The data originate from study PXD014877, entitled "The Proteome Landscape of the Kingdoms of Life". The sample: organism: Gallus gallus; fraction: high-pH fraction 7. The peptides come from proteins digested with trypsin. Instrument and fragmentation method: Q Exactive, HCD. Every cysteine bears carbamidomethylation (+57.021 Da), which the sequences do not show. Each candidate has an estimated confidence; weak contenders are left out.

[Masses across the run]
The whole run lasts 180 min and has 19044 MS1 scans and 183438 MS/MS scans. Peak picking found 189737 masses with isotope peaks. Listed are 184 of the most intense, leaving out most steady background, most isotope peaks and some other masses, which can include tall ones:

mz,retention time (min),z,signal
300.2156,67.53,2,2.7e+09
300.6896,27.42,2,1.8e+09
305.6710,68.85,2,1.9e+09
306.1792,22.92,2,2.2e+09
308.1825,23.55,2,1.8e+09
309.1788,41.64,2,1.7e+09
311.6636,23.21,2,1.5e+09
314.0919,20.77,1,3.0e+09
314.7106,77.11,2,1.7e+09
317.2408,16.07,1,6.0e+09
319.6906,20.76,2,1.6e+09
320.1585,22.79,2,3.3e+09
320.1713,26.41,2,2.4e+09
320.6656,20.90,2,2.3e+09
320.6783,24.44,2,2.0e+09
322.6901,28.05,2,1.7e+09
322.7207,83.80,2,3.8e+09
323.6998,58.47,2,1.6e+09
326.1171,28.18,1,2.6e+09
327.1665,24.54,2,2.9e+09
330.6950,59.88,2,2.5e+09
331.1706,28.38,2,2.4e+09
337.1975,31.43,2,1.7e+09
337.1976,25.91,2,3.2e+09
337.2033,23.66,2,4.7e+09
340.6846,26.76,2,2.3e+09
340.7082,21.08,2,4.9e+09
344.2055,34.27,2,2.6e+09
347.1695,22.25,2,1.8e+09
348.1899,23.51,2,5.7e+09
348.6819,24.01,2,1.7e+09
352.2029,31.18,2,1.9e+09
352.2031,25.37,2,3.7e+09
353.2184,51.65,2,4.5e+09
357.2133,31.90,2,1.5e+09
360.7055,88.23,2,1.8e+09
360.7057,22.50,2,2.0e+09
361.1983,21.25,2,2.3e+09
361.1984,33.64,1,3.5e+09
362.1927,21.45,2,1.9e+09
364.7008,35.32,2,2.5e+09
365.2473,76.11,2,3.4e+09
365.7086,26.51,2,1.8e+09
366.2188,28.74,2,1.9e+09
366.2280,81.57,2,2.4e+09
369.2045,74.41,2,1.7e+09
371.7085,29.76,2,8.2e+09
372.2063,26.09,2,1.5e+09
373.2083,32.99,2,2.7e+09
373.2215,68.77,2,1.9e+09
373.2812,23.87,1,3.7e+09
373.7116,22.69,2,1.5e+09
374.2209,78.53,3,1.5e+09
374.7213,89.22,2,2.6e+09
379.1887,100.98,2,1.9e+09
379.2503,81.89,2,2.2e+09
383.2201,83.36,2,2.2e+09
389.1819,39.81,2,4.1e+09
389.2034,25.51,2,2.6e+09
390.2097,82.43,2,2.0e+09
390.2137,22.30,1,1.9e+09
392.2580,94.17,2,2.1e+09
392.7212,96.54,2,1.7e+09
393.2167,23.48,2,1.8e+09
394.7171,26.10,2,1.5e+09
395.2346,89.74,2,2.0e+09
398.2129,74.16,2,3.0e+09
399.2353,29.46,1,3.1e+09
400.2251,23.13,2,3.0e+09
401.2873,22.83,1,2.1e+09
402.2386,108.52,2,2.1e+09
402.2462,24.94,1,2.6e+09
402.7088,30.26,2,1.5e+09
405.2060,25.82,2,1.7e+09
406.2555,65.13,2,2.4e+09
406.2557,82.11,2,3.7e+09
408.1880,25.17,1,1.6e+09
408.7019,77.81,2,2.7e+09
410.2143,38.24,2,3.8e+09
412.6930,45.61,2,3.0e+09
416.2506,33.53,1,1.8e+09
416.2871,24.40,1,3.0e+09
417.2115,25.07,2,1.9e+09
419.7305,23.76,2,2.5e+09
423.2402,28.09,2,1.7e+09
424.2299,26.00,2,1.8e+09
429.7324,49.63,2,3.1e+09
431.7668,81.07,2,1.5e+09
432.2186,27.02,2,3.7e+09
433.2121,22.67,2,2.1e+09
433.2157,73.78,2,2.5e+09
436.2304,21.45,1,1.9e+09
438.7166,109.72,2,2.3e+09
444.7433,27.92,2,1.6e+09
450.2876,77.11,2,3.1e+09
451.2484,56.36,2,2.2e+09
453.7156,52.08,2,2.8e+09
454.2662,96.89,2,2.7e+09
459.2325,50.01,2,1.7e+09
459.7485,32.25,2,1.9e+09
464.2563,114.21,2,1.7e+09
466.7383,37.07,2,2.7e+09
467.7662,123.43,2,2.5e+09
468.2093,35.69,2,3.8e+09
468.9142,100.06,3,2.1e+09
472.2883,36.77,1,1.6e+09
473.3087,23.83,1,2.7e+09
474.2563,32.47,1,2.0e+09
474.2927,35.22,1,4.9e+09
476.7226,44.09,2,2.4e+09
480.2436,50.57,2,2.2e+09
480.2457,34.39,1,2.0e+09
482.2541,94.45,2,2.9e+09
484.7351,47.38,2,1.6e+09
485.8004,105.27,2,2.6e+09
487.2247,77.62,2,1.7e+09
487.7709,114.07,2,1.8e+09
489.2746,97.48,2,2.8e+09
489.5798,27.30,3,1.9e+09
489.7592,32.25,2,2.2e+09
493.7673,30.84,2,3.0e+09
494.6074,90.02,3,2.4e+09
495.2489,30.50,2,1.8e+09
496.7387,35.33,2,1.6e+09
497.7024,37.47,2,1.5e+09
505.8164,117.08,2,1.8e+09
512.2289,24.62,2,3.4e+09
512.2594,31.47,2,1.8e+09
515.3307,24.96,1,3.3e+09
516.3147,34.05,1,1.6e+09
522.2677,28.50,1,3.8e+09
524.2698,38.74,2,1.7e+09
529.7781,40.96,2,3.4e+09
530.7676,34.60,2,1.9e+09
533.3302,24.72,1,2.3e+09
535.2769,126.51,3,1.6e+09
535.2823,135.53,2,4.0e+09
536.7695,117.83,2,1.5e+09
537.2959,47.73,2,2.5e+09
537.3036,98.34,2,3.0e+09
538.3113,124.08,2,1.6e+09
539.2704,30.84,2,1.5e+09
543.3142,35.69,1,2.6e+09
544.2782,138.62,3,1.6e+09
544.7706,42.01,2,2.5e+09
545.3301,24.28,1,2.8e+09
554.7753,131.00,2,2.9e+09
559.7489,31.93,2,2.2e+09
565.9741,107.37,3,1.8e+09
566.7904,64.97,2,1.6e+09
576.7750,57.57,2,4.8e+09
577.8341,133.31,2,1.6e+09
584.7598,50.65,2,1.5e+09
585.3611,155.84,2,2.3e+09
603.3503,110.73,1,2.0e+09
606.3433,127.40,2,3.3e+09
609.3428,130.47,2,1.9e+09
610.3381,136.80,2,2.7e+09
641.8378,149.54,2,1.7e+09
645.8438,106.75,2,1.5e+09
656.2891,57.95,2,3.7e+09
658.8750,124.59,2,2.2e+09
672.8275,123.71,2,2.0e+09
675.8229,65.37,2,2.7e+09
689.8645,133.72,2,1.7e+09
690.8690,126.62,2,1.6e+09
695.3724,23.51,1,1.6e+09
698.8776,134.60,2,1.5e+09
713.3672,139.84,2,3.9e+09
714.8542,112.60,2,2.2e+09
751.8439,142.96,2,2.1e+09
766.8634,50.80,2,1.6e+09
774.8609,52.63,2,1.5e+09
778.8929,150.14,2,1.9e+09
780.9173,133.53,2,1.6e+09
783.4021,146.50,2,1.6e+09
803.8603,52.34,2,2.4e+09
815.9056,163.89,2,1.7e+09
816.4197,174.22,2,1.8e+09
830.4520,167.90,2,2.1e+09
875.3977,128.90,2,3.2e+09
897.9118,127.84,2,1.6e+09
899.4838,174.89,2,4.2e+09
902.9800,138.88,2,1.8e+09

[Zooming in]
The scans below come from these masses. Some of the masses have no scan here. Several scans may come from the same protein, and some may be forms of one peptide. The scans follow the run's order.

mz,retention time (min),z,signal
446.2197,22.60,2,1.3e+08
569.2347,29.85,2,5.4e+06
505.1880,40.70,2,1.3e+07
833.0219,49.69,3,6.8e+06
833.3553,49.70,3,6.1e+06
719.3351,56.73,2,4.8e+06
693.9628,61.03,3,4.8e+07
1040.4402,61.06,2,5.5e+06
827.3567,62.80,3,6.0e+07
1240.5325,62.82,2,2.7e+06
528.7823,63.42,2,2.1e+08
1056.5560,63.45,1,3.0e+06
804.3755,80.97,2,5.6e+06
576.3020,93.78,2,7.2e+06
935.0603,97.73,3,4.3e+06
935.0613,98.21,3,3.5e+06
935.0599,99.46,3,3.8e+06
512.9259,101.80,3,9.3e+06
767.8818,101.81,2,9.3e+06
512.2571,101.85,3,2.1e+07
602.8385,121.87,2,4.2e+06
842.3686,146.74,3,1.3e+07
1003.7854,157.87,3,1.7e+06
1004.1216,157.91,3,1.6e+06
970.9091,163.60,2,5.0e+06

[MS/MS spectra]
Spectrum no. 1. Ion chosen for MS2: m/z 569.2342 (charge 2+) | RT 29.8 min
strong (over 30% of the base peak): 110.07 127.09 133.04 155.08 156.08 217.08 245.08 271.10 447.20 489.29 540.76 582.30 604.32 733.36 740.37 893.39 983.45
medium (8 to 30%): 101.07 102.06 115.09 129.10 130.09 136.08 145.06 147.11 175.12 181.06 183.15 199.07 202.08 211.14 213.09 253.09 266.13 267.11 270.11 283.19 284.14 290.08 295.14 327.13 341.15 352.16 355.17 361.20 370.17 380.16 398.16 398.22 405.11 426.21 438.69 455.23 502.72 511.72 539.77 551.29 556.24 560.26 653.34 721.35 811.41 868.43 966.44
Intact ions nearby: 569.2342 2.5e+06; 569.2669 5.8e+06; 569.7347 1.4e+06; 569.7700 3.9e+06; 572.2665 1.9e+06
Marked peaks: 102.06: Imm-E; 129.10: y1-H2O+; 130.09: y1-NH3+; 133.04: Imm-C(cam); 147.11: y1+; 217.08: a2+; 245.08: b2+; 405.11: b3+; 438.69: y6-NH3++; 447.20: y6++; 489.29: y3+; 502.72: y7-H2O++; 511.72: y7++; 604.32: y4+; 733.36: y5+; 893.39: y6+
Top candidate: DECEDWRK
Reliability: confident

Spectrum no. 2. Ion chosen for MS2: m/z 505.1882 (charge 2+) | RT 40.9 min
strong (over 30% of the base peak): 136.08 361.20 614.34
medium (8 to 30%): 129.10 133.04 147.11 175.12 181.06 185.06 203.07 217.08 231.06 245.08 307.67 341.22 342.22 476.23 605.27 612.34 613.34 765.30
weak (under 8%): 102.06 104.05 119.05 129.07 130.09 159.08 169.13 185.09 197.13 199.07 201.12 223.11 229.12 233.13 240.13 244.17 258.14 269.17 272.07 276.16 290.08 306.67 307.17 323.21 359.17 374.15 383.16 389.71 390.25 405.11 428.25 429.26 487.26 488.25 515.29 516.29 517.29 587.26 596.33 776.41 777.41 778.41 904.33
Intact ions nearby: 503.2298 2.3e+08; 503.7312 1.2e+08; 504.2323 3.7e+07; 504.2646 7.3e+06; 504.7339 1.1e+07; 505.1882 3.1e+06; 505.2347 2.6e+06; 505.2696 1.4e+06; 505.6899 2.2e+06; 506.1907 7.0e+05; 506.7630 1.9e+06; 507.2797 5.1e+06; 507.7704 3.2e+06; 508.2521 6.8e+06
Against scan 1, this peptide measures about 128.09 Da lighter. Recurring here: scan 1's b2+ and b3+. Shifted by that mass, divided by the ion's charge: scan 1's y3+ to 361.20 (y2+ here), y4+ to 476.23 (y3+ here), y5+ to 605.27 (y4+ here), y6+ to 765.30 (y5+ here), y6++ to 383.16 (y5++ here).
Marked peaks: 102.06: Imm-E; 133.04: Imm-C(cam); 175.12: y1+; 217.08: a2+; 245.08: b2+; 361.20: y2+; 374.15: y5-H2O++; 383.16: y5++; 405.11: b3+; 476.23: y3+; 587.26: y4-H2O+; 605.27: y4+; 765.30: y5+
Top candidate: DECEDWR
Reliability: confident

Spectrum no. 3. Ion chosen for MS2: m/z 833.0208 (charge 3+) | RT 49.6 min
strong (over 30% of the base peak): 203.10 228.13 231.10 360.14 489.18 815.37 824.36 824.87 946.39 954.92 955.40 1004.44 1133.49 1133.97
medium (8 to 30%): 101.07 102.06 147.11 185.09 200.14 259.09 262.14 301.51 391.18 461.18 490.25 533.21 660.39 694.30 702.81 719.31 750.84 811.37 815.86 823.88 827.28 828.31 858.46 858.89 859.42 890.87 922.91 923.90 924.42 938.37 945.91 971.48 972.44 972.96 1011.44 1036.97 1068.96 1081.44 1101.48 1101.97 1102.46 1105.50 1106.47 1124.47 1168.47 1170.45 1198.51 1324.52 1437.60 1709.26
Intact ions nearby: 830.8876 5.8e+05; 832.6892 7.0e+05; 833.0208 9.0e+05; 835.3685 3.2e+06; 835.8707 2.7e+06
Marked peaks: 101.07: Imm-Q; 102.06: Imm-E; 147.11: y1+; 200.14: internal-VQ-CO; 203.10: a2+; 228.13: internal-VQ; 231.10: b2+; 259.09: internal-EE; 262.14: y2+; 360.14: b3+; 391.18: y3+; 461.18: y8-NH3++; 489.18: b4+; 490.25: y4+; 890.87: y15++; 922.91: y16-CH4SO++; 938.37: y8+; 945.91: y16-H2O++; 946.39: b16++; 954.92: y16++; 972.44: y17-CH4SO++; 1004.44: y17++; 1036.97: y18-CH4SO++; 1068.96: y18++; 1101.48: y19-CH4SO++; 1101.97: y19-CH4SO++ 13C; 1124.47: y19-H2O++; 1133.49: y19++; 1168.47: y10+
Top candidate: TEEEVQCRPAQTEEGM[Oxidation]DVEDK via the M+1 peak
Reliability: confident

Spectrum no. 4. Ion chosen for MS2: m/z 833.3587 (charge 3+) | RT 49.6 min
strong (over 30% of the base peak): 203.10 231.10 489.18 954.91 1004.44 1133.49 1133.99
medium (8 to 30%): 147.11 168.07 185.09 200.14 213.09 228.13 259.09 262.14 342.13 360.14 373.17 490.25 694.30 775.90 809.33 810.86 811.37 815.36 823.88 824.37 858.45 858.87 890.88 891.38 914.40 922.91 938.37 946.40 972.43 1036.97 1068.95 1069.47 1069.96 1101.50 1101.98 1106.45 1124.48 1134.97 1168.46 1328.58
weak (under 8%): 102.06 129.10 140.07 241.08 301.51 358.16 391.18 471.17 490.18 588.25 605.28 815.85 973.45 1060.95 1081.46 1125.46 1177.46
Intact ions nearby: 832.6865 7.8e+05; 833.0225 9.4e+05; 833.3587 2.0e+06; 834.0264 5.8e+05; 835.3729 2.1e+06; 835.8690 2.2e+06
Marked peaks: 102.06: Imm-E; 129.10: y1-H2O+; 147.11: y1+; 200.14: internal-VQ-CO; 203.10: a2+; 213.09: b2-H2O+; 228.13: internal-VQ; 231.10: b2+; 241.08: internal-EE-H2O; 259.09: internal-EE; 262.14: y2+; 342.13: b3-H2O+; 358.16: internal-EEV; 360.14: b3+; 373.17: y3-H2O+; 391.18: y3+; 471.17: b4-H2O+; 489.18: b4+; 490.25: y4+; 588.25: b5+; 605.28: y5+; 809.33: y7+; 810.86: y14++; 811.37: y14++ 13C; 858.87: y15-CH4SO++; 890.88: y15++; 891.38: y15++ 13C; 922.91: y16-CH4SO++; 938.37: y8+; 946.40: b16++; 954.91: y16++; 1004.44: y17++; 1036.97: y18-CH4SO++; 1068.95: y18++; 1124.48: y19-H2O++; 1133.49: y19++; 1133.99: y19++ 13C; 1168.46: y10+; 1328.58: b11+
Top candidate: TEEEVQCRPAQTEEGM[Oxidation]DVEDK via the M+2 peak
Reliability: confident

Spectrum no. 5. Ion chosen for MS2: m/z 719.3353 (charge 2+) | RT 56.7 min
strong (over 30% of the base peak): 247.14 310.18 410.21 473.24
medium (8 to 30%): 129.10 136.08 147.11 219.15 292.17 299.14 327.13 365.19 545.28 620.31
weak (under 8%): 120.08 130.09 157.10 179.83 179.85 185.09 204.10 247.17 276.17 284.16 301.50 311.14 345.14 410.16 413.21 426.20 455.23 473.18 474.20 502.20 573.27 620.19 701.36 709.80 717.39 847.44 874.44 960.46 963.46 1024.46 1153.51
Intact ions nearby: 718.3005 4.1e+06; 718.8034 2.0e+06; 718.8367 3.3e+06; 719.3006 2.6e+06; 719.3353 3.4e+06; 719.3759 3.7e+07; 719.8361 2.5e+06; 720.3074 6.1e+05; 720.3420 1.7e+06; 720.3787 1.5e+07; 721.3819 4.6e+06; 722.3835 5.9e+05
Marked peaks: 129.10: y1-H2O+; 130.09: y1-NH3+; 147.11: y1+; 157.10: a2+; 185.09: b2+; 284.16: b3+; 413.21: b4+; 1024.46: y9+; 1153.51: y10+
Top candidate: SPVESSAM[Oxidation]EIENK via the M+1 peak
Reliability: tentative

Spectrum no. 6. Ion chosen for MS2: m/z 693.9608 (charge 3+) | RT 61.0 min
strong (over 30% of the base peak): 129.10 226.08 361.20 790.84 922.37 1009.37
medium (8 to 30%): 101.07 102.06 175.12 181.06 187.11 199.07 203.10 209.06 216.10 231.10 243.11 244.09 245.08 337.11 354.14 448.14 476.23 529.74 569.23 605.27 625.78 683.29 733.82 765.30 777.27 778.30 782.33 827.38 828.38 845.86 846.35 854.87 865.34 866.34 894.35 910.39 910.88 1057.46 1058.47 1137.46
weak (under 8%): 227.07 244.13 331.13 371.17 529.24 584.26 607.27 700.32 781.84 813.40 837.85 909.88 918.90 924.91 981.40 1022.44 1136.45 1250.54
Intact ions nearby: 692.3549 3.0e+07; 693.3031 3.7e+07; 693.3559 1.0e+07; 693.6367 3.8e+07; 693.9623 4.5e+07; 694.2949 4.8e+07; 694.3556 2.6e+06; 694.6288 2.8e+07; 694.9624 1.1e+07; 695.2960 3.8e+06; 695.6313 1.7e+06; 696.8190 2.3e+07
Relative to scan 2, this peptide measures about 1070.50 Da heavier. Shared peaks include that scan's y1+, y2+, y3+, y4+ and y5+.
Marked peaks: 101.07: Imm-Q; 102.06: a1+; 175.12: y1+; 216.10: a2+; 226.08: b2-H2O+; 227.07: b2-NH3+; 243.11: internal-NQ; 244.09: b2+; 244.13: internal-KD; 245.08: internal-DE; 331.13: internal-NTD; 354.14: b3-H2O+; 361.20: y2+; 371.17: internal-NQQ; 476.23: y3+; 569.23: y8++; 605.27: y4+; 625.78: y9++; 683.29: y10++; 733.82: y11++; 765.30: y5+; 781.84: y12-H2O++; 782.33: y12-NH3++; 790.84: y12++; 845.86: y13-H2O++; 846.35: y13-NH3++; 854.87: y13++; 894.35: y6+; 909.88: y14-H2O++; 910.39: y14-NH3++; 918.90: y14++; 1009.37: y7+; 1137.46: y8+; 1250.54: y9+
Top candidate: ENQQNTDIKDECEDWR
Reliability: confident
Likely co-fragmented peptide: TEDKPEIEDVGSDEEEEK, charge 3, m/z 693.30; its peaks: 231.10: b2+; 700.32: b6+; 813.40: b7+; 865.34: y7+; 922.37: y8+; 1057.46: b9+

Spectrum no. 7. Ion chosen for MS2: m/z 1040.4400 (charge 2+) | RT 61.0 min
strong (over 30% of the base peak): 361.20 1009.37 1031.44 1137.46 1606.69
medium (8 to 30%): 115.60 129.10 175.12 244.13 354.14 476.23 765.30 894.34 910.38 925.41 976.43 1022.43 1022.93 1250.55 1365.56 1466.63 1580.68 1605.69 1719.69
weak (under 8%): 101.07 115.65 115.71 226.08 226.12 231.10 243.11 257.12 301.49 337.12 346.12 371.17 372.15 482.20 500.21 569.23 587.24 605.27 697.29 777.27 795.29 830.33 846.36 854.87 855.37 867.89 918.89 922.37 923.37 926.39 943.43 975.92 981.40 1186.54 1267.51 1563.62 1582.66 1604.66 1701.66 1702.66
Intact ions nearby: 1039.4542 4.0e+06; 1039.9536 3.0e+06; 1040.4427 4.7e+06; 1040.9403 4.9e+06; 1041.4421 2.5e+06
The same neutral mass as scan 6, at another charge and at about the same time. The peaks in common include scan 6's y5+, y6+, y7+, y8+, y8++, y9+, y13++ and y14++.
Marked peaks: 101.07: Imm-Q; 175.12: y1+; 226.08: b2-H2O+; 243.11: internal-NQ; 244.13: internal-KD; 257.12: internal-QQ; 354.14: b3-H2O+; 361.20: y2+; 371.17: internal-NQQ; 372.15: b3+; 476.23: y3+; 482.20: b4-H2O+; 500.21: b4+; 569.23: y8++; 605.27: y4+; 697.29: b6-H2O+; 765.30: y5+; 830.33: b7+; 846.36: y13-NH3++; 854.87: y13++; 855.37: y13++ 13C; 894.34: y6+; 910.38: y14-NH3++; 918.89: y14++; 925.41: b8-H2O+; 926.39: b8-NH3+; 943.43: b8+; 975.92: y15++; 1009.37: y7+; 1031.44: precursor-H2O++; 1137.46: y8+; 1186.54: b10+; 1250.55: y9+; 1365.56: y10+; 1466.63: y11+; 1563.62: y12-NH3+; 1580.68: y12+; 1604.66: b13+; 1701.66: b14-H2O+; 1702.66: b14-NH3+; 1719.69: b14+
Top candidate: ENQQNTDIKDECEDWR
Reliability: confident

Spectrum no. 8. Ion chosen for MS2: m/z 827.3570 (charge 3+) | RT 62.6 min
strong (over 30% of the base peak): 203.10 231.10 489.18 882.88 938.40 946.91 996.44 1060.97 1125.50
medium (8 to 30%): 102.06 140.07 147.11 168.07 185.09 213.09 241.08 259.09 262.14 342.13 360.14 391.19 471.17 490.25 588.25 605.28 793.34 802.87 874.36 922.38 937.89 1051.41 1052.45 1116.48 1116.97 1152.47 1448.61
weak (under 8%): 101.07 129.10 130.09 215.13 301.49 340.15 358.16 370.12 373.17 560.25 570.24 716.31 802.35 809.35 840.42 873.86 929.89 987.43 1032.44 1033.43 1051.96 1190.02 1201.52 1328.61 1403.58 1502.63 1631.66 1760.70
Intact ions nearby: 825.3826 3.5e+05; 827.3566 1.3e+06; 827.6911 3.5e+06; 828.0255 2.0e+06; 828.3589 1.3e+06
Marked peaks: 101.07: Imm-Q; 102.06: Imm-E; 129.10: y1-H2O+; 130.09: y1-NH3+; 147.11: y1+; 203.10: a2+; 213.09: b2-H2O+; 231.10: b2+; 241.08: internal-EE-H2O; 259.09: internal-EE; 262.14: y2+; 340.15: internal-EEV-H2O; 342.13: b3-H2O+; 358.16: internal-EEV; 360.14: b3+; 373.17: y3-H2O+; 391.19: y3+; 471.17: b4-H2O+; 489.18: b4+; 490.25: y4+; 570.24: b5-H2O+; 588.25: b5+; 605.28: y5+; 716.31: b6+; 793.34: y7+; 802.87: y14++; 874.36: y15-NH3++; 882.88: y15++; 922.38: y8+; 929.89: b16-NH3++; 937.89: y16-H2O++; 938.40: b16++; 946.91: y16++; 987.43: y17-H2O++; 996.44: y17++; 1032.44: b8+; 1033.43: y9-H2O+; 1051.41: y9+; 1051.96: y18-H2O++; 1052.45: y18-NH3++; 1060.97: y18++; 1116.48: y19-H2O++; 1116.97: y19-NH3++; 1125.50: y19++; 1152.47: y10+; 1190.02: y20++; 1328.61: b11+; 1448.61: y13+
Top candidate: TEEEVQCRPAQTEEGMDVEDK
Reliability: confident

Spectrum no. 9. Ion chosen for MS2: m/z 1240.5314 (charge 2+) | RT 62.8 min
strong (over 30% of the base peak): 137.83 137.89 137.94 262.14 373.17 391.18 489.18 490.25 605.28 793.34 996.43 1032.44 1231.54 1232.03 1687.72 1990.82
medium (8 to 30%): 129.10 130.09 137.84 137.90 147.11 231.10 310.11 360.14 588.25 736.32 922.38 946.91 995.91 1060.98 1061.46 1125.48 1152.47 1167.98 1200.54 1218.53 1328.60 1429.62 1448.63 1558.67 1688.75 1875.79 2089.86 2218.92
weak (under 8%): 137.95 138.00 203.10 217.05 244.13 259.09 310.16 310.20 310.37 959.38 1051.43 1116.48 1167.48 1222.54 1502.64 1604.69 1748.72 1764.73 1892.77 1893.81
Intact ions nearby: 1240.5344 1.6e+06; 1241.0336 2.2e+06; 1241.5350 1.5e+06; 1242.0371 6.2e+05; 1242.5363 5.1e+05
The same neutral mass as scan 8, in a different charge state and at about the same time. The peaks in common include that scan's y8+, y9+, y10+, y13+, y16++, y17++, y18++ and y19++.
Marked peaks: 129.10: y1-H2O+; 130.09: y1-NH3+; 147.11: y1+; 203.10: a2+; 231.10: b2+; 244.13: y2-H2O+; 259.09: internal-EE; 262.14: y2+; 360.14: b3+; 373.17: y3-H2O+; 391.18: y3+; 489.18: b4+; 490.25: y4+; 588.25: b5+; 605.28: y5+; 736.32: y6+; 793.34: y7+; 922.38: y8+; 946.91: y16++; 995.91: b17++; 996.43: y17++; 1032.44: b8+; 1051.43: y9+; 1060.98: y18++; 1116.48: y19-H2O++; 1125.48: y19++; 1152.47: y10+; 1167.48: b20++; 1200.54: b10+; 1231.54: precursor-H2O++; 1232.03: precursor-NH3++; 1328.60: b11+; 1429.62: b12+; 1448.63: y13+; 1558.67: b13+; 1687.72: b14+; 1764.73: y15+; 1875.79: b16+; 1990.82: b17+; 2089.86: b18+; 2218.92: b19+
Top candidate: TEEEVQCRPAQTEEGMDVEDK
Reliability: confident

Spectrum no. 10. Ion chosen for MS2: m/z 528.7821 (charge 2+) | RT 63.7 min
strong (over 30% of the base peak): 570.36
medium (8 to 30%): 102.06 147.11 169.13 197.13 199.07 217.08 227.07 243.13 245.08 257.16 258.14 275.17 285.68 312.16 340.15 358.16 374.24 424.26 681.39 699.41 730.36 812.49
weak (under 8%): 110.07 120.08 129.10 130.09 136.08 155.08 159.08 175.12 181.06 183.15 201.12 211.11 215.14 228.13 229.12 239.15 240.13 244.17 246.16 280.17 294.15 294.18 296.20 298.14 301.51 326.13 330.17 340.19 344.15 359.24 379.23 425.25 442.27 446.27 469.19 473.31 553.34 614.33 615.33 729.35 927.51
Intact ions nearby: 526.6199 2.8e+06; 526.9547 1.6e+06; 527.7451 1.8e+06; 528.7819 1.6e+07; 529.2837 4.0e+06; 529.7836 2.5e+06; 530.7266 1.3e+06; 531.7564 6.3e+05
Marked peaks: 102.06: a1+; 129.10: y1-H2O+; 130.09: y1-NH3+; 147.11: y1+; 169.13: internal-PV-CO; 197.13: internal-PV; 201.12: internal-DL-CO; 215.14: internal-LE-CO; 217.08: a2+; 227.07: b2-H2O+; 228.13: internal-VQ; 229.12: internal-DL; 243.13: internal-LE; 245.08: b2+; 257.16: y2-H2O+; 258.14: y2-NH3+; 275.17: y2+; 285.68: y5++; 296.20: internal-PVV; 330.17: a3+; 340.15: b3-H2O+; 340.19: internal-LEP; 358.16: b3+; 374.24: y3+; 424.26: internal-PVVQ; 469.19: b4-H2O+; 473.31: y4+; 553.34: y5-NH3+; 570.36: y5+; 681.39: y6-H2O+; 699.41: y6+; 812.49: y7+; 927.51: y8+
Top candidate: EDLEPVVQK
Reliability: confident

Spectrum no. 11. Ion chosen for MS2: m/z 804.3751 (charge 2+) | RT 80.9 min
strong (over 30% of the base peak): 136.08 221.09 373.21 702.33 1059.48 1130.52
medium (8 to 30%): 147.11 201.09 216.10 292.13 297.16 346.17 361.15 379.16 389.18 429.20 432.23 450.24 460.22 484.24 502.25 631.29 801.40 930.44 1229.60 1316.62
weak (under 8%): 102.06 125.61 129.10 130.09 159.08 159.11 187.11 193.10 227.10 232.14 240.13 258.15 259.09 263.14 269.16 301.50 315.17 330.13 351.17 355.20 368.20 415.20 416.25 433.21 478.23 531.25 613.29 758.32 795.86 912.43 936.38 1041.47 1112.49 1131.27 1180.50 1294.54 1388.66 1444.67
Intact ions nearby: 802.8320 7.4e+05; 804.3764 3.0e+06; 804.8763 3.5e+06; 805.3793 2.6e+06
Marked peaks: 102.06: Imm-E; 129.10: y1-H2O+; 130.09: y1-NH3+; 136.08: Imm-Y; 147.11: y1+; 159.08: internal-AS; 159.11: internal-SV-CO; 187.11: internal-SV; 193.10: a2+; 201.09: internal-AE; 216.10: internal-GAS; 221.09: b2+; 227.10: internal-EP; 258.15: y2-H2O+; 259.09: internal-EE; 292.13: b3+; 315.17: internal-GASV; 330.13: internal-AEE; 351.17: a4+; 355.20: y3-H2O+; 361.15: b4-H2O+; 373.21: y3+; 379.16: b4+; 429.20: internal-VAEE; 460.22: b5-H2O+; 478.23: b5+; 484.24: y4-H2O+; 502.25: y4+; 531.25: b6-H2O+; 613.29: y5-H2O+; 631.29: y5+; 702.33: y6+; 795.86: precursor-NH3++; 801.40: y7+; 912.43: y8-H2O+; 930.44: y8+; 1041.47: y9-H2O+; 1059.48: y9+; 1130.52: y10+; 1229.60: y11+; 1316.62: y12+; 1444.67: y14+
Top candidate: YGASVAEEVAEEPEK
Reliability: confident

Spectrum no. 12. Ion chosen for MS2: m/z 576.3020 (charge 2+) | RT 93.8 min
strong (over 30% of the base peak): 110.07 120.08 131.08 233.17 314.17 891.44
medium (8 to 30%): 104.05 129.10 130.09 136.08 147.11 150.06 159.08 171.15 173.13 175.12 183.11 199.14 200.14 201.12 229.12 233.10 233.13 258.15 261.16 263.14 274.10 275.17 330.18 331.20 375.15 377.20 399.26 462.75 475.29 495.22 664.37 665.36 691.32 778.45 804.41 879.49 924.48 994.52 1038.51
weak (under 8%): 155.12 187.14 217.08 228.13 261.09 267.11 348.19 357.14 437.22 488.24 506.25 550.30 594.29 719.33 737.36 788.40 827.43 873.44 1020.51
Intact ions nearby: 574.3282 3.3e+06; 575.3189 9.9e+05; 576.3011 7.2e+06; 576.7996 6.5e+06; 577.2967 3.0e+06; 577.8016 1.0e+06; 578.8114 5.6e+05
Marked peaks: 120.08: Imm-F; 129.10: y1-H2O+; 130.09: y1-NH3+; 147.11: y1+; 173.13: internal-SL-CO; 183.11: internal-SL-H2O; 201.12: internal-SL; 233.17: a2+; 258.15: y2-H2O+; 261.16: b2+; 330.18: b3-H2O+; 348.19: b3+; 377.20: y3+; 437.22: y8-H2O++; 488.24: y4-H2O+; 506.25: y4+; 691.32: y6+; 804.41: y7+; 891.44: y8+; 1038.51: y9+
Top candidate: LFSLNAETEK
Reliability: confident
Likely co-fragmented peptide: NLPYAYVPSK, charge 2, m/z 576.31; its peaks: 228.13: b2+; 331.20: y3+; 664.37: y6+; 827.43: y7+; 924.48: y8+

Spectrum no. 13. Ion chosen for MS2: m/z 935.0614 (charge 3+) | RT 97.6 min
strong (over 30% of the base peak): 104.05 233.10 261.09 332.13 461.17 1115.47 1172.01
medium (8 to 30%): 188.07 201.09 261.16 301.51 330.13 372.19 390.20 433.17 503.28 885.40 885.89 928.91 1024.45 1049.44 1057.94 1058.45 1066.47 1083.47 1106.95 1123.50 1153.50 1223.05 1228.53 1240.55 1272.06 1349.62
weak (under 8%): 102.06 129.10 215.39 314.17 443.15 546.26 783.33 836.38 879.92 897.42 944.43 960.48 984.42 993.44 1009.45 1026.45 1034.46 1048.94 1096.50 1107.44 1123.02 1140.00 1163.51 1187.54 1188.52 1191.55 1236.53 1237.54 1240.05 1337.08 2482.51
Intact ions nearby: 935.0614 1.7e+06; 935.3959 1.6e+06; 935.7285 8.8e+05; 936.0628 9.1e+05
Marked peaks: 102.06: Imm-E; 104.05: Imm-M; 129.10: y1-H2O+; 201.09: internal-EA; 233.10: a2+; 261.09: b2+; 261.16: y2+; 314.17: internal-AEI; 330.13: internal-EAE; 332.13: b3+; 372.19: y3-H2O+; 390.20: y3+; 433.17: a4+; 443.15: b4-H2O+; 461.17: b4+; 503.28: y4+; 879.92: y16-H3PO4++; 885.40: y15++; 928.91: y16++; 944.43: y17-H3PO4++; 984.42: y17-H2O++; 993.44: y17++; 1024.45: y9+; 1048.94: y18-H2O++; 1049.44: y18-NH3++; 1057.94: y18++; 1058.45: y18++ 13C; 1066.47: y19-H3PO4++; 1083.47: y19-CH4SO++; 1106.95: y19-NH3++; 1115.47: y19++; 1123.02: y20-H3PO4++; 1153.50: y10+; 1163.51: y20-NH3++; 1172.01: y20++; 1187.54: y21-H3PO4++; 1236.53: y21++; 1240.05: y22-CH4SO++; 1272.06: y22++; 1349.62: y12+
Top candidate: MEAEIDEESPRS[Phospho]PVESSAM[Oxidation]EIENK
Reliability: fairly confident
Runners-up: MEAEIDEES[Phospho]PRSPVESSAM[Oxidation]EIENK - doubtful
The peaks do not settle the modification site.

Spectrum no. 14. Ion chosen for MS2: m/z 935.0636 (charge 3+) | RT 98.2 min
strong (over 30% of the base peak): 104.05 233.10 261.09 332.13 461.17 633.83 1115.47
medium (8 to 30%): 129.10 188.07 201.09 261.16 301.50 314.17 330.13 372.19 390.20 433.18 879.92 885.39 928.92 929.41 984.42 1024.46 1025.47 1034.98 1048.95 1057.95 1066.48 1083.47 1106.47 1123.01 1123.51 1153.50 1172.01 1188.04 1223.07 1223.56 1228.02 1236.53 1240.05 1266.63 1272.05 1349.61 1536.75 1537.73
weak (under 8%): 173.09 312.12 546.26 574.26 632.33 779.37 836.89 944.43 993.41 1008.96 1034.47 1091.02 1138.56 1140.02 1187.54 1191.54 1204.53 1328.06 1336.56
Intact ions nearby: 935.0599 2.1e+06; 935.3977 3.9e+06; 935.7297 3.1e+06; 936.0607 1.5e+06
The same precursor as scan 13. The peaks in common include that scan's y15++, y16++, y17++, y18++, y19++, y20++, y21++ and y22++.
Marked peaks: 104.05: Imm-M; 129.10: y1-H2O+; 173.09: internal-EA-CO; 201.09: internal-EA; 233.10: a2+; 261.09: b2+; 261.16: y2+; 312.12: internal-EAE-H2O; 314.17: internal-AEI; 330.13: internal-EAE; 332.13: b3+; 372.19: y3-H2O+; 390.20: y3+; 433.18: a4+; 461.17: b4+; 546.26: a5+; 574.26: b5+; 632.33: y5+; 779.37: y6+; 879.92: y16-H3PO4++; 885.39: y15++; 928.92: y16++; 944.43: y17-H3PO4++; 984.42: y17-H2O++; 993.41: y17++; 1008.96: y18-H3PO4++; 1024.46: y9+; 1025.47: y9+ 13C; 1048.95: y18-H2O++; 1057.95: y18++; 1066.48: y19-H3PO4++; 1083.47: y19-CH4SO++; 1106.47: y19-H2O++; 1115.47: y19++; 1123.01: y20-H3PO4++; 1123.51: y20-H3PO4++ 13C; 1140.02: y20-CH4SO++; 1153.50: y10+; 1172.01: y20++; 1187.54: y21-H3PO4++; 1188.04: y21-H3PO4++ 13C; 1204.53: y21-CH4SO++; 1223.07: y22-H3PO4++; 1228.02: y21-NH3++; 1236.53: y21++; 1240.05: y22-CH4SO++; 1272.05: y22++; 1328.06: y23-NH3++; 1336.56: y23++; 1349.61: y12+
Top candidate: MEAEIDEESPRS[Phospho]PVESSAM[Oxidation]EIENK
Reliability: fairly confident
Runners-up: MEAEIDEES[Phospho]PRSPVESSAM[Oxidation]EIENK - doubtful
The peaks do not settle the modification site.

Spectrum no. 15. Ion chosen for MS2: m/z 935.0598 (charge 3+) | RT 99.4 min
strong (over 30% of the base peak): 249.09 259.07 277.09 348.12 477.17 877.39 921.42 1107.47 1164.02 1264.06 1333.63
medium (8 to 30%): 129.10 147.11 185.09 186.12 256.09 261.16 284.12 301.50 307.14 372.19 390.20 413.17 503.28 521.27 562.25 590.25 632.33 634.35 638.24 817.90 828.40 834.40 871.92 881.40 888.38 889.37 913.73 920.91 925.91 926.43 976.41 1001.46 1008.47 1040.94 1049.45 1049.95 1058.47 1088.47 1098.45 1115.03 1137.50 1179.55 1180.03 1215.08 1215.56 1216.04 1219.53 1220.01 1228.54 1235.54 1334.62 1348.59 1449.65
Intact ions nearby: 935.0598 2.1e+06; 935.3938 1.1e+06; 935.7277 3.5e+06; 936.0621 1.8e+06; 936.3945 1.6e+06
The same precursor as scan 13, but 2 min later. A modification may sit on another residue here, which would move the fragments between the two sites. The peaks in common include scan 13's y2+, y3+ and y4+.
Marked peaks: 129.10: y1-H2O+; 147.11: y1+; 185.09: internal-SP; 249.09: a2+; 259.07: b2-H2O+; 261.16: y2+; 277.09: b2+; 284.12: b3-CH4SO+; 348.12: b3+; 372.19: y3-H2O+; 390.20: y3+; 413.17: b4-CH4SO+; 477.17: b4+; 503.28: y4+; 590.25: b5+; 632.33: y5+; 828.40: y15-H3PO4++; 834.40: y7+; 871.92: y16-H3PO4++; 877.39: y15++; 913.73: precursor-CH4SO+++; 920.91: y16++; 921.42: y16++ 13C; 976.41: y17-H2O++; 1008.47: y9+; 1040.94: y18-H2O++; 1049.95: y18++; 1058.47: y19-H3PO4++; 1098.45: y19-H2O++; 1107.47: y19++; 1115.03: y20-H3PO4++; 1137.50: y10+; 1164.02: y20++; 1179.55: y21-H3PO4++; 1219.53: y21-H2O++; 1220.01: y21-NH3++; 1228.54: y21++; 1264.06: y22++; 1333.63: y12+
Top candidate: M[Oxidation]EAEIDEESPRS[Phospho]PVESSAMEIENK
Reliability: fairly confident

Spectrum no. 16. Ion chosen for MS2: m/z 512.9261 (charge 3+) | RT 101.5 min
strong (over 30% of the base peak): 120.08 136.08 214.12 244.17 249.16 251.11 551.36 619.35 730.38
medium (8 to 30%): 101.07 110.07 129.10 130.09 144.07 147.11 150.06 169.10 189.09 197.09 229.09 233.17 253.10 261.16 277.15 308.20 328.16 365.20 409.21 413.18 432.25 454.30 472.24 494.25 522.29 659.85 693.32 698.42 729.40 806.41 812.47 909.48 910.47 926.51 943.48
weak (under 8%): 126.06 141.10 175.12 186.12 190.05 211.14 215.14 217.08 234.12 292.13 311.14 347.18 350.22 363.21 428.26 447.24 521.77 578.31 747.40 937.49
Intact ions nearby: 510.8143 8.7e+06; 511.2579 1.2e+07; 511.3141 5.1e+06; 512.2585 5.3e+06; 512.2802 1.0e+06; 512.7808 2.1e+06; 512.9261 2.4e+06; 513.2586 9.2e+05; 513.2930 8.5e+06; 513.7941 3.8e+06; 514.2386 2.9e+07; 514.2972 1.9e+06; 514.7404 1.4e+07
Marked peaks: 110.07: Imm-H; 129.10: y1-H2O+; 130.09: y1-NH3+; 136.08: Imm-Y; 147.11: y1+; 189.09: a2+; 217.08: b2+; 350.22: internal-LVH; 432.25: y4+; 472.24: y8++; 521.77: y9++; 578.31: y10++; 659.85: y11++; 693.32: y6+; 806.41: y7+
Top candidate: DTYLVHLTCPSTK via the M+2 peak
Reliability: confident

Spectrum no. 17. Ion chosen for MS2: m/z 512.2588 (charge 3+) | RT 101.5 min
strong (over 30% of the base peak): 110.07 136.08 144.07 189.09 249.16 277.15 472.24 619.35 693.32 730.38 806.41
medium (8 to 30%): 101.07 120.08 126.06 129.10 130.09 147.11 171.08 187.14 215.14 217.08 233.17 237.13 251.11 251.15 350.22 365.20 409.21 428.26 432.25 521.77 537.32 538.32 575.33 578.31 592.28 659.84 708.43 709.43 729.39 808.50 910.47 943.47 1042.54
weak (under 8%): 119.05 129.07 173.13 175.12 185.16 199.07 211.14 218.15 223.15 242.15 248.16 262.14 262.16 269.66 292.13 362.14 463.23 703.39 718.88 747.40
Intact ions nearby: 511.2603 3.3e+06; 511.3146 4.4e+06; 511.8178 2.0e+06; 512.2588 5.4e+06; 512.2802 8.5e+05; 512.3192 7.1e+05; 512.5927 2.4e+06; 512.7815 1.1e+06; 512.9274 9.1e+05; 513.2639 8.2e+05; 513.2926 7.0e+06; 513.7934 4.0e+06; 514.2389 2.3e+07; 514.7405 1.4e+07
Marked peaks: 110.07: Imm-H; 129.10: y1-H2O+; 130.09: y1-NH3+; 136.08: Imm-Y; 147.11: y1+; 187.14: internal-LT-CO; 189.09: a2+; 199.07: b2-H2O+; 215.14: internal-LT; 217.08: b2+; 223.15: internal-HL-CO; 248.16: y2+; 249.16: internal-YL-CO; 251.15: internal-HL; 277.15: internal-YL; 350.22: internal-LVH; 362.14: b3-H2O+; 432.25: y4+; 463.23: y8-H2O++; 472.24: y8++; 521.77: y9++; 578.31: y10++; 592.28: y5+; 659.84: y11++; 693.32: y6+; 806.41: y7+; 943.47: y8+; 1042.54: y9+
Top candidate: DTYLVHLTCPSTK
Reliability: confident

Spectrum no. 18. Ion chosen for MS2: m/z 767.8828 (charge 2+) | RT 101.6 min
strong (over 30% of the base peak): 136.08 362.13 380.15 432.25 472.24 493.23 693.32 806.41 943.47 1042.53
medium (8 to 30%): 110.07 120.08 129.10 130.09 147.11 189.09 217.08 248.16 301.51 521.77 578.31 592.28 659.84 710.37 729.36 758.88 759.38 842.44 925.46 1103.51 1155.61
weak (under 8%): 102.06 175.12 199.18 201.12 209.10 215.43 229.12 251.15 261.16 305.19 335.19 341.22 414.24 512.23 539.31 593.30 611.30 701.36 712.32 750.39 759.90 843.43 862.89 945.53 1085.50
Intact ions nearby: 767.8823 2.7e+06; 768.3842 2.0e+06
Same neutral mass as scan 17, in a different charge state and at about the same time. Shared peaks include scan 17's y4+, y5+, y6+, y7+, y9+, y9++, y10++ and y11++.
Marked peaks: 110.07: Imm-H; 129.10: y1-H2O+; 130.09: y1-NH3+; 136.08: Imm-Y; 147.11: y1+; 189.09: a2+; 217.08: b2+; 248.16: y2+; 251.15: internal-HL; 335.19: y3+; 362.13: b3-H2O+; 380.15: b3+; 414.24: y4-H2O+; 432.25: y4+; 493.23: b4+; 521.77: y9++; 578.31: y10++; 592.28: y5+; 659.84: y11++; 693.32: y6+; 701.36: y12-H2O++; 710.37: y12++; 729.36: b6+; 758.88: precursor-H2O++; 806.41: y7+; 842.44: b7+; 925.46: y8-H2O+; 1042.53: y9+; 1085.50: b9-H2O+; 1103.51: b9+; 1155.61: y10+
Top candidate: DTYLVHLTCPSTK
Reliability: confident

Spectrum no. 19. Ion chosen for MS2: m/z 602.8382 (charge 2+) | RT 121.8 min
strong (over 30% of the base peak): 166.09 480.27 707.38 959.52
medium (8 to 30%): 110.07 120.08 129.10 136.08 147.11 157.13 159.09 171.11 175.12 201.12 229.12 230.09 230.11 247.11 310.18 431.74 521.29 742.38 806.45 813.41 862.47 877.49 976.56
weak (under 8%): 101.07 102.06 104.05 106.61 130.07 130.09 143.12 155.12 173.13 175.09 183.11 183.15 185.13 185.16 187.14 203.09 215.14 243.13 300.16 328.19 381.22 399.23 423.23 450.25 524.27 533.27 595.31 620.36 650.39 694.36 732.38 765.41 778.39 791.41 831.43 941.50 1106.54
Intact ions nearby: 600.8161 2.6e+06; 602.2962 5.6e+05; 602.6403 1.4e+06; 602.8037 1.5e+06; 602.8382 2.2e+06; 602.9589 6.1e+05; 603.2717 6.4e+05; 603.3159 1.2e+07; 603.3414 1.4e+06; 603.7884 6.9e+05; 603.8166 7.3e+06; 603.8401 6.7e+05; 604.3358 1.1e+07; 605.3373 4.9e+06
Marked peaks: 102.06: a1+; 120.08: Imm-F; 143.12: internal-VA-CO; 171.11: internal-VA; 175.12: y1+; 201.12: a2+; 229.12: b2+; 310.18: b3-H2O+; 328.19: b3+; 381.22: b4-H2O+; 399.23: b4+; 450.25: y4+; 480.27: y10-NH3++; 521.29: y5+; 620.36: y6+; 707.38: y7+; 806.45: y8+; 877.49: y9+; 976.56: y10+
Top candidate: EVVAVSVAGAFR
Reliability: confident

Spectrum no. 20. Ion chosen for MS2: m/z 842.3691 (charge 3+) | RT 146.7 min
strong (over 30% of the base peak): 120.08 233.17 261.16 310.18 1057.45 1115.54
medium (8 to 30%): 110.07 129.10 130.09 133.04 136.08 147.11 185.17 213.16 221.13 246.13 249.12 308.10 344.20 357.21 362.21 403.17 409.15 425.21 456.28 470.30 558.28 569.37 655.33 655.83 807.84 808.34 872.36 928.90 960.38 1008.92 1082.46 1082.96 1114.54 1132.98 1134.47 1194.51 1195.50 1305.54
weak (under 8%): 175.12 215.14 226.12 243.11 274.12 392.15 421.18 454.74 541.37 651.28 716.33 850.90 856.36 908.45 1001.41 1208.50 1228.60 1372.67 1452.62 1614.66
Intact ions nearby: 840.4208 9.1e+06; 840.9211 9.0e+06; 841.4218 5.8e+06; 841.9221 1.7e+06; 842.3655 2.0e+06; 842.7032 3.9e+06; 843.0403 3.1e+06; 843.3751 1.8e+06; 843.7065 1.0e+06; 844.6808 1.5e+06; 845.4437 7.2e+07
Marked peaks: 110.07: Imm-H; 120.08: Imm-F; 129.10: y1-H2O+; 130.09: y1-NH3+; 133.04: Imm-C(cam); 136.08: Imm-Y; 147.11: y1+; 215.14: internal-LT; 221.13: internal-TF-CO; 233.17: a2+; 246.13: internal-CL-CO; 249.12: internal-TF; 261.16: b2+; 274.12: internal-CL; 308.10: internal-FC; 310.18: y2+; 344.20: b3-H2O+; 362.21: b3+; 403.17: internal-CLE; 409.15: internal-TFC; 425.21: y3+; 716.33: y5+; 807.84: y12++; 808.34: y12++ 13C; 872.36: y13++; 928.90: y14++; 1008.92: y15++; 1057.45: y8+; 1082.46: y16++; 1082.96: y16++ 13C; 1132.98: y17++; 1194.51: y9+; 1305.54: y10-NH3+; 1614.66: y12+
Top candidate: FLTFCLEYEQHPDEYQDYK
Reliability: confident

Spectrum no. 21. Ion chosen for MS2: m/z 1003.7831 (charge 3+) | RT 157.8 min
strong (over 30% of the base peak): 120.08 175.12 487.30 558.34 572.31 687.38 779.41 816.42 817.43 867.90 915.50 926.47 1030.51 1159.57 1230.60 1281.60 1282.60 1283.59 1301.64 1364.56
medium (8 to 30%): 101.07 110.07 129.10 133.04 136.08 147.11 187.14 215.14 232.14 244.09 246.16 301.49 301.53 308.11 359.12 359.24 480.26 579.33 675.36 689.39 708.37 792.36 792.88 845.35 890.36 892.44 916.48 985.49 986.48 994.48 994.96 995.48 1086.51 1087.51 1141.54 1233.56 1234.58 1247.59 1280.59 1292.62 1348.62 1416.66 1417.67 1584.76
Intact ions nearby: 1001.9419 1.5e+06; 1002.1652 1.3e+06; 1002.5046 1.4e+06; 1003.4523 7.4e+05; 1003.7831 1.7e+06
Marked peaks: 101.07: Imm-Q; 110.07: Imm-H; 120.08: Imm-F; 133.04: Imm-C(cam); 175.12: y1+; 187.14: a2+; 215.14: b2+; 244.09: internal-DQ; 246.16: y2+; 308.11: internal-FC; 359.12: internal-DDQ; 359.24: y3+; 480.26: b4+; 487.30: y5+; 558.34: y6+; 579.33: b5+; 687.38: y7+; 708.37: b6+; 779.41: b7+; 816.42: y8+; 845.35: b14-NH3++; 915.50: y9+; 926.47: b8+; 1030.51: y10+; 1086.51: b9+; 1087.51: b9+ 13C; 1141.54: y11-H2O+; 1159.57: y11+; 1230.60: y12+; 1233.56: b10+; 1301.64: y13+; 1348.62: b11+; 1416.66: y14+; 1417.67: y14+ 13C
Top candidate: TIQHVEAFCFDDQDAAEDVEEAGALAR via the M+2 peak
Reliability: fairly confident
Runners-up: TIQHVEAFCFDDQ[Deamidated]DAAEDVEEAGALAR via the M+1 peak - doubtful
A deamidated peptide is hard to tell from a heavier isotope of the unmodified one.

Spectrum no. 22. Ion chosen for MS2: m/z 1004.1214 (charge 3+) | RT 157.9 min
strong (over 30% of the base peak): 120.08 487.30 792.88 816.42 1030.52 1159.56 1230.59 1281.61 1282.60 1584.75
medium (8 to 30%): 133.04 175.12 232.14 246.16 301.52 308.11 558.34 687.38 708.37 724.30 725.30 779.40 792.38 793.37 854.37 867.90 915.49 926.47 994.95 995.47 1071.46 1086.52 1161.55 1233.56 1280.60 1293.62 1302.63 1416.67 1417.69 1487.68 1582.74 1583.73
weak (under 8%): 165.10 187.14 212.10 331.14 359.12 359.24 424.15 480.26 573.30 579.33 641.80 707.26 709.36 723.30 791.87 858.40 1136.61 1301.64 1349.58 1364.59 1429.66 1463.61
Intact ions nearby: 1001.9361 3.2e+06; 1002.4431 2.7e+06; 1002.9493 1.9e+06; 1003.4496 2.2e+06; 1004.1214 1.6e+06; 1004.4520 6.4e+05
Marked peaks: 120.08: Imm-F; 133.04: Imm-C(cam); 175.12: y1+; 187.14: a2+; 246.16: y2+; 308.11: internal-FC; 359.12: internal-DDQ; 359.24: y3+; 480.26: b4+; 487.30: y5+; 558.34: y6+; 579.33: b5+; 687.38: y7+; 708.37: b6+; 779.40: b7+; 816.42: y8+; 915.49: y9+; 926.47: b8+; 1030.52: y10+; 1086.52: b9+; 1159.56: y11+; 1230.59: y12+; 1233.56: b10+; 1301.64: y13+; 1416.67: y14+; 1463.61: b12+
Top candidate: TIQHVEAFCFDDQDAAEDVEEAGALAR via the M+3 peak
Reliability: confident

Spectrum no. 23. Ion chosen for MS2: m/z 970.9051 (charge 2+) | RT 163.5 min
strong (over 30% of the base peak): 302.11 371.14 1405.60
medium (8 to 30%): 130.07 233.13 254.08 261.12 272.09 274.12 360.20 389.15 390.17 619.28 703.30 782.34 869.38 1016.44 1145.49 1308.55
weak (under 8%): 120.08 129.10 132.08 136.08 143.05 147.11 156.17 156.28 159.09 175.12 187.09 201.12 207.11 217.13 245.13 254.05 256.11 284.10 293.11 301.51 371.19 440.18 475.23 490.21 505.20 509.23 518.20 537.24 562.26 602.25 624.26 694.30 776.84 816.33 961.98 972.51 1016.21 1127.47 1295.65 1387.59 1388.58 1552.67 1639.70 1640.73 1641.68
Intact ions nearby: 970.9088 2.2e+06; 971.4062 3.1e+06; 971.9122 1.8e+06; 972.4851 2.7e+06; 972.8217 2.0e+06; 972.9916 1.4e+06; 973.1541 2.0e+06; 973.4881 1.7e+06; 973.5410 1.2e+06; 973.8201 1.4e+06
Marked peaks: 120.08: Imm-F; 136.08: Imm-Y; 159.09: Imm-W; 175.12: y1+; 217.13: internal-FP-CO; 233.13: internal-PY-CO; 245.13: internal-FP; 261.12: internal-PY; 274.12: a2+; 284.10: b2-H2O+; 293.11: internal-YE; 302.11: b2+; 360.20: y4+; 371.14: b3-H2O+; 389.15: b3+; 390.17: internal-PYE; 440.18: internal-YEF; 475.23: y5+; 518.20: b4-H2O+; 537.24: internal-FPYE; 562.26: y6+; 602.25: y7-NH3+; 619.28: y7+; 694.30: y13-H2O++; 703.30: y13++; 776.84: y14++; 782.34: y8+; 869.38: y9+; 1016.44: y10+; 1127.47: y11-H2O+; 1145.49: y11+; 1308.55: y12+; 1387.59: y13-H2O+; 1388.58: y13-NH3+; 1405.60: y13+; 1552.67: y14+; 1639.70: y15+
Top candidate: DWSFPYEFSYGSDGGAR
Reliability: confident

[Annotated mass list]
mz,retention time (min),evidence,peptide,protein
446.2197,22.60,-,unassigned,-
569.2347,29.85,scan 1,DECEDWRK,CHM
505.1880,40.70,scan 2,DECEDWR,CHM
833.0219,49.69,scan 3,TEEEVQCRPAQTEEGM[Oxidation]DVEDK via the M+1 peak,NSUN2
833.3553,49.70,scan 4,TEEEVQCRPAQTEEGM[Oxidation]DVEDK via the M+2 peak,NSUN2
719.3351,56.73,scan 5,SPVESSAM[Oxidation]EIENK via the M+1 peak (only a guess),"NSUN2, if the peptide is right"
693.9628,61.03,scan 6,ENQQNTDIKDECEDWR,CHM
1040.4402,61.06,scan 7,ENQQNTDIKDECEDWR,CHM
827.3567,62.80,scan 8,TEEEVQCRPAQTEEGMDVEDK,NSUN2
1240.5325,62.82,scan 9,TEEEVQCRPAQTEEGMDVEDK,NSUN2
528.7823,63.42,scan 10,EDLEPVVQK,CHM
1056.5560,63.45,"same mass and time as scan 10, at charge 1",EDLEPVVQK,CHM
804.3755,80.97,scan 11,YGASVAEEVAEEPEK,CHM
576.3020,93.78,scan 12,LFSLNAETEK,CHM
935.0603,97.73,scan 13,MEAEIDEESPRS[Phospho]PVESSAM[Oxidation]EIENK (site uncertain),NSUN2
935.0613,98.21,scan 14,MEAEIDEESPRS[Phospho]PVESSAM[Oxidation]EIENK (site uncertain),NSUN2
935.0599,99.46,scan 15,M[Oxidation]EAEIDEESPRS[Phospho]PVESSAMEIENK,NSUN2
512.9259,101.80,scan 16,DTYLVHLTCPSTK via the M+2 peak,CHM
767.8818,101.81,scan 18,DTYLVHLTCPSTK,CHM
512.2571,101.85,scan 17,DTYLVHLTCPSTK,CHM
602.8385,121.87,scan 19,EVVAVSVAGAFR,ATL1
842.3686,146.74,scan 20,FLTFCLEYEQHPDEYQDYK,CHM
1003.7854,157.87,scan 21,TIQHVEAFCFDDQDAAEDVEEAGALAR via the M+2 peak,CHM
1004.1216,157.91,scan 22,TIQHVEAFCFDDQDAAEDVEEAGALAR via the M+3 peak,CHM
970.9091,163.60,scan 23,DWSFPYEFSYGSDGGAR,ATL1

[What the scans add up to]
- Scans 1, 2, 6, 7, 10, 11, 12, 16, 17, 18, 20, 21 and 22: 9 peptides of CHM, Rab escort protein 1 (CHM, A0A8V0YYT2). These scans cover residues 61-77, 94-120, 124-138, 294-312, 498-510 and 514-532 of its 685 residues.
- Scans 3, 4, 8, 9, 13, 14 and 15: 2 peptides of RNA cytosine-C(5)-methyltransferase NSUN2 (NSUN2, Q5ZLV4). These scans cover residues 716-736 and 744-767 of its 796 residues. Scan 5 may belong here too.
- Scans 19 and 23: 2 peptides of Atlastin-1 (ATL1, A0A8V0Z3P1). These scans cover residues 85-96 and 237-253 of its 572 residues.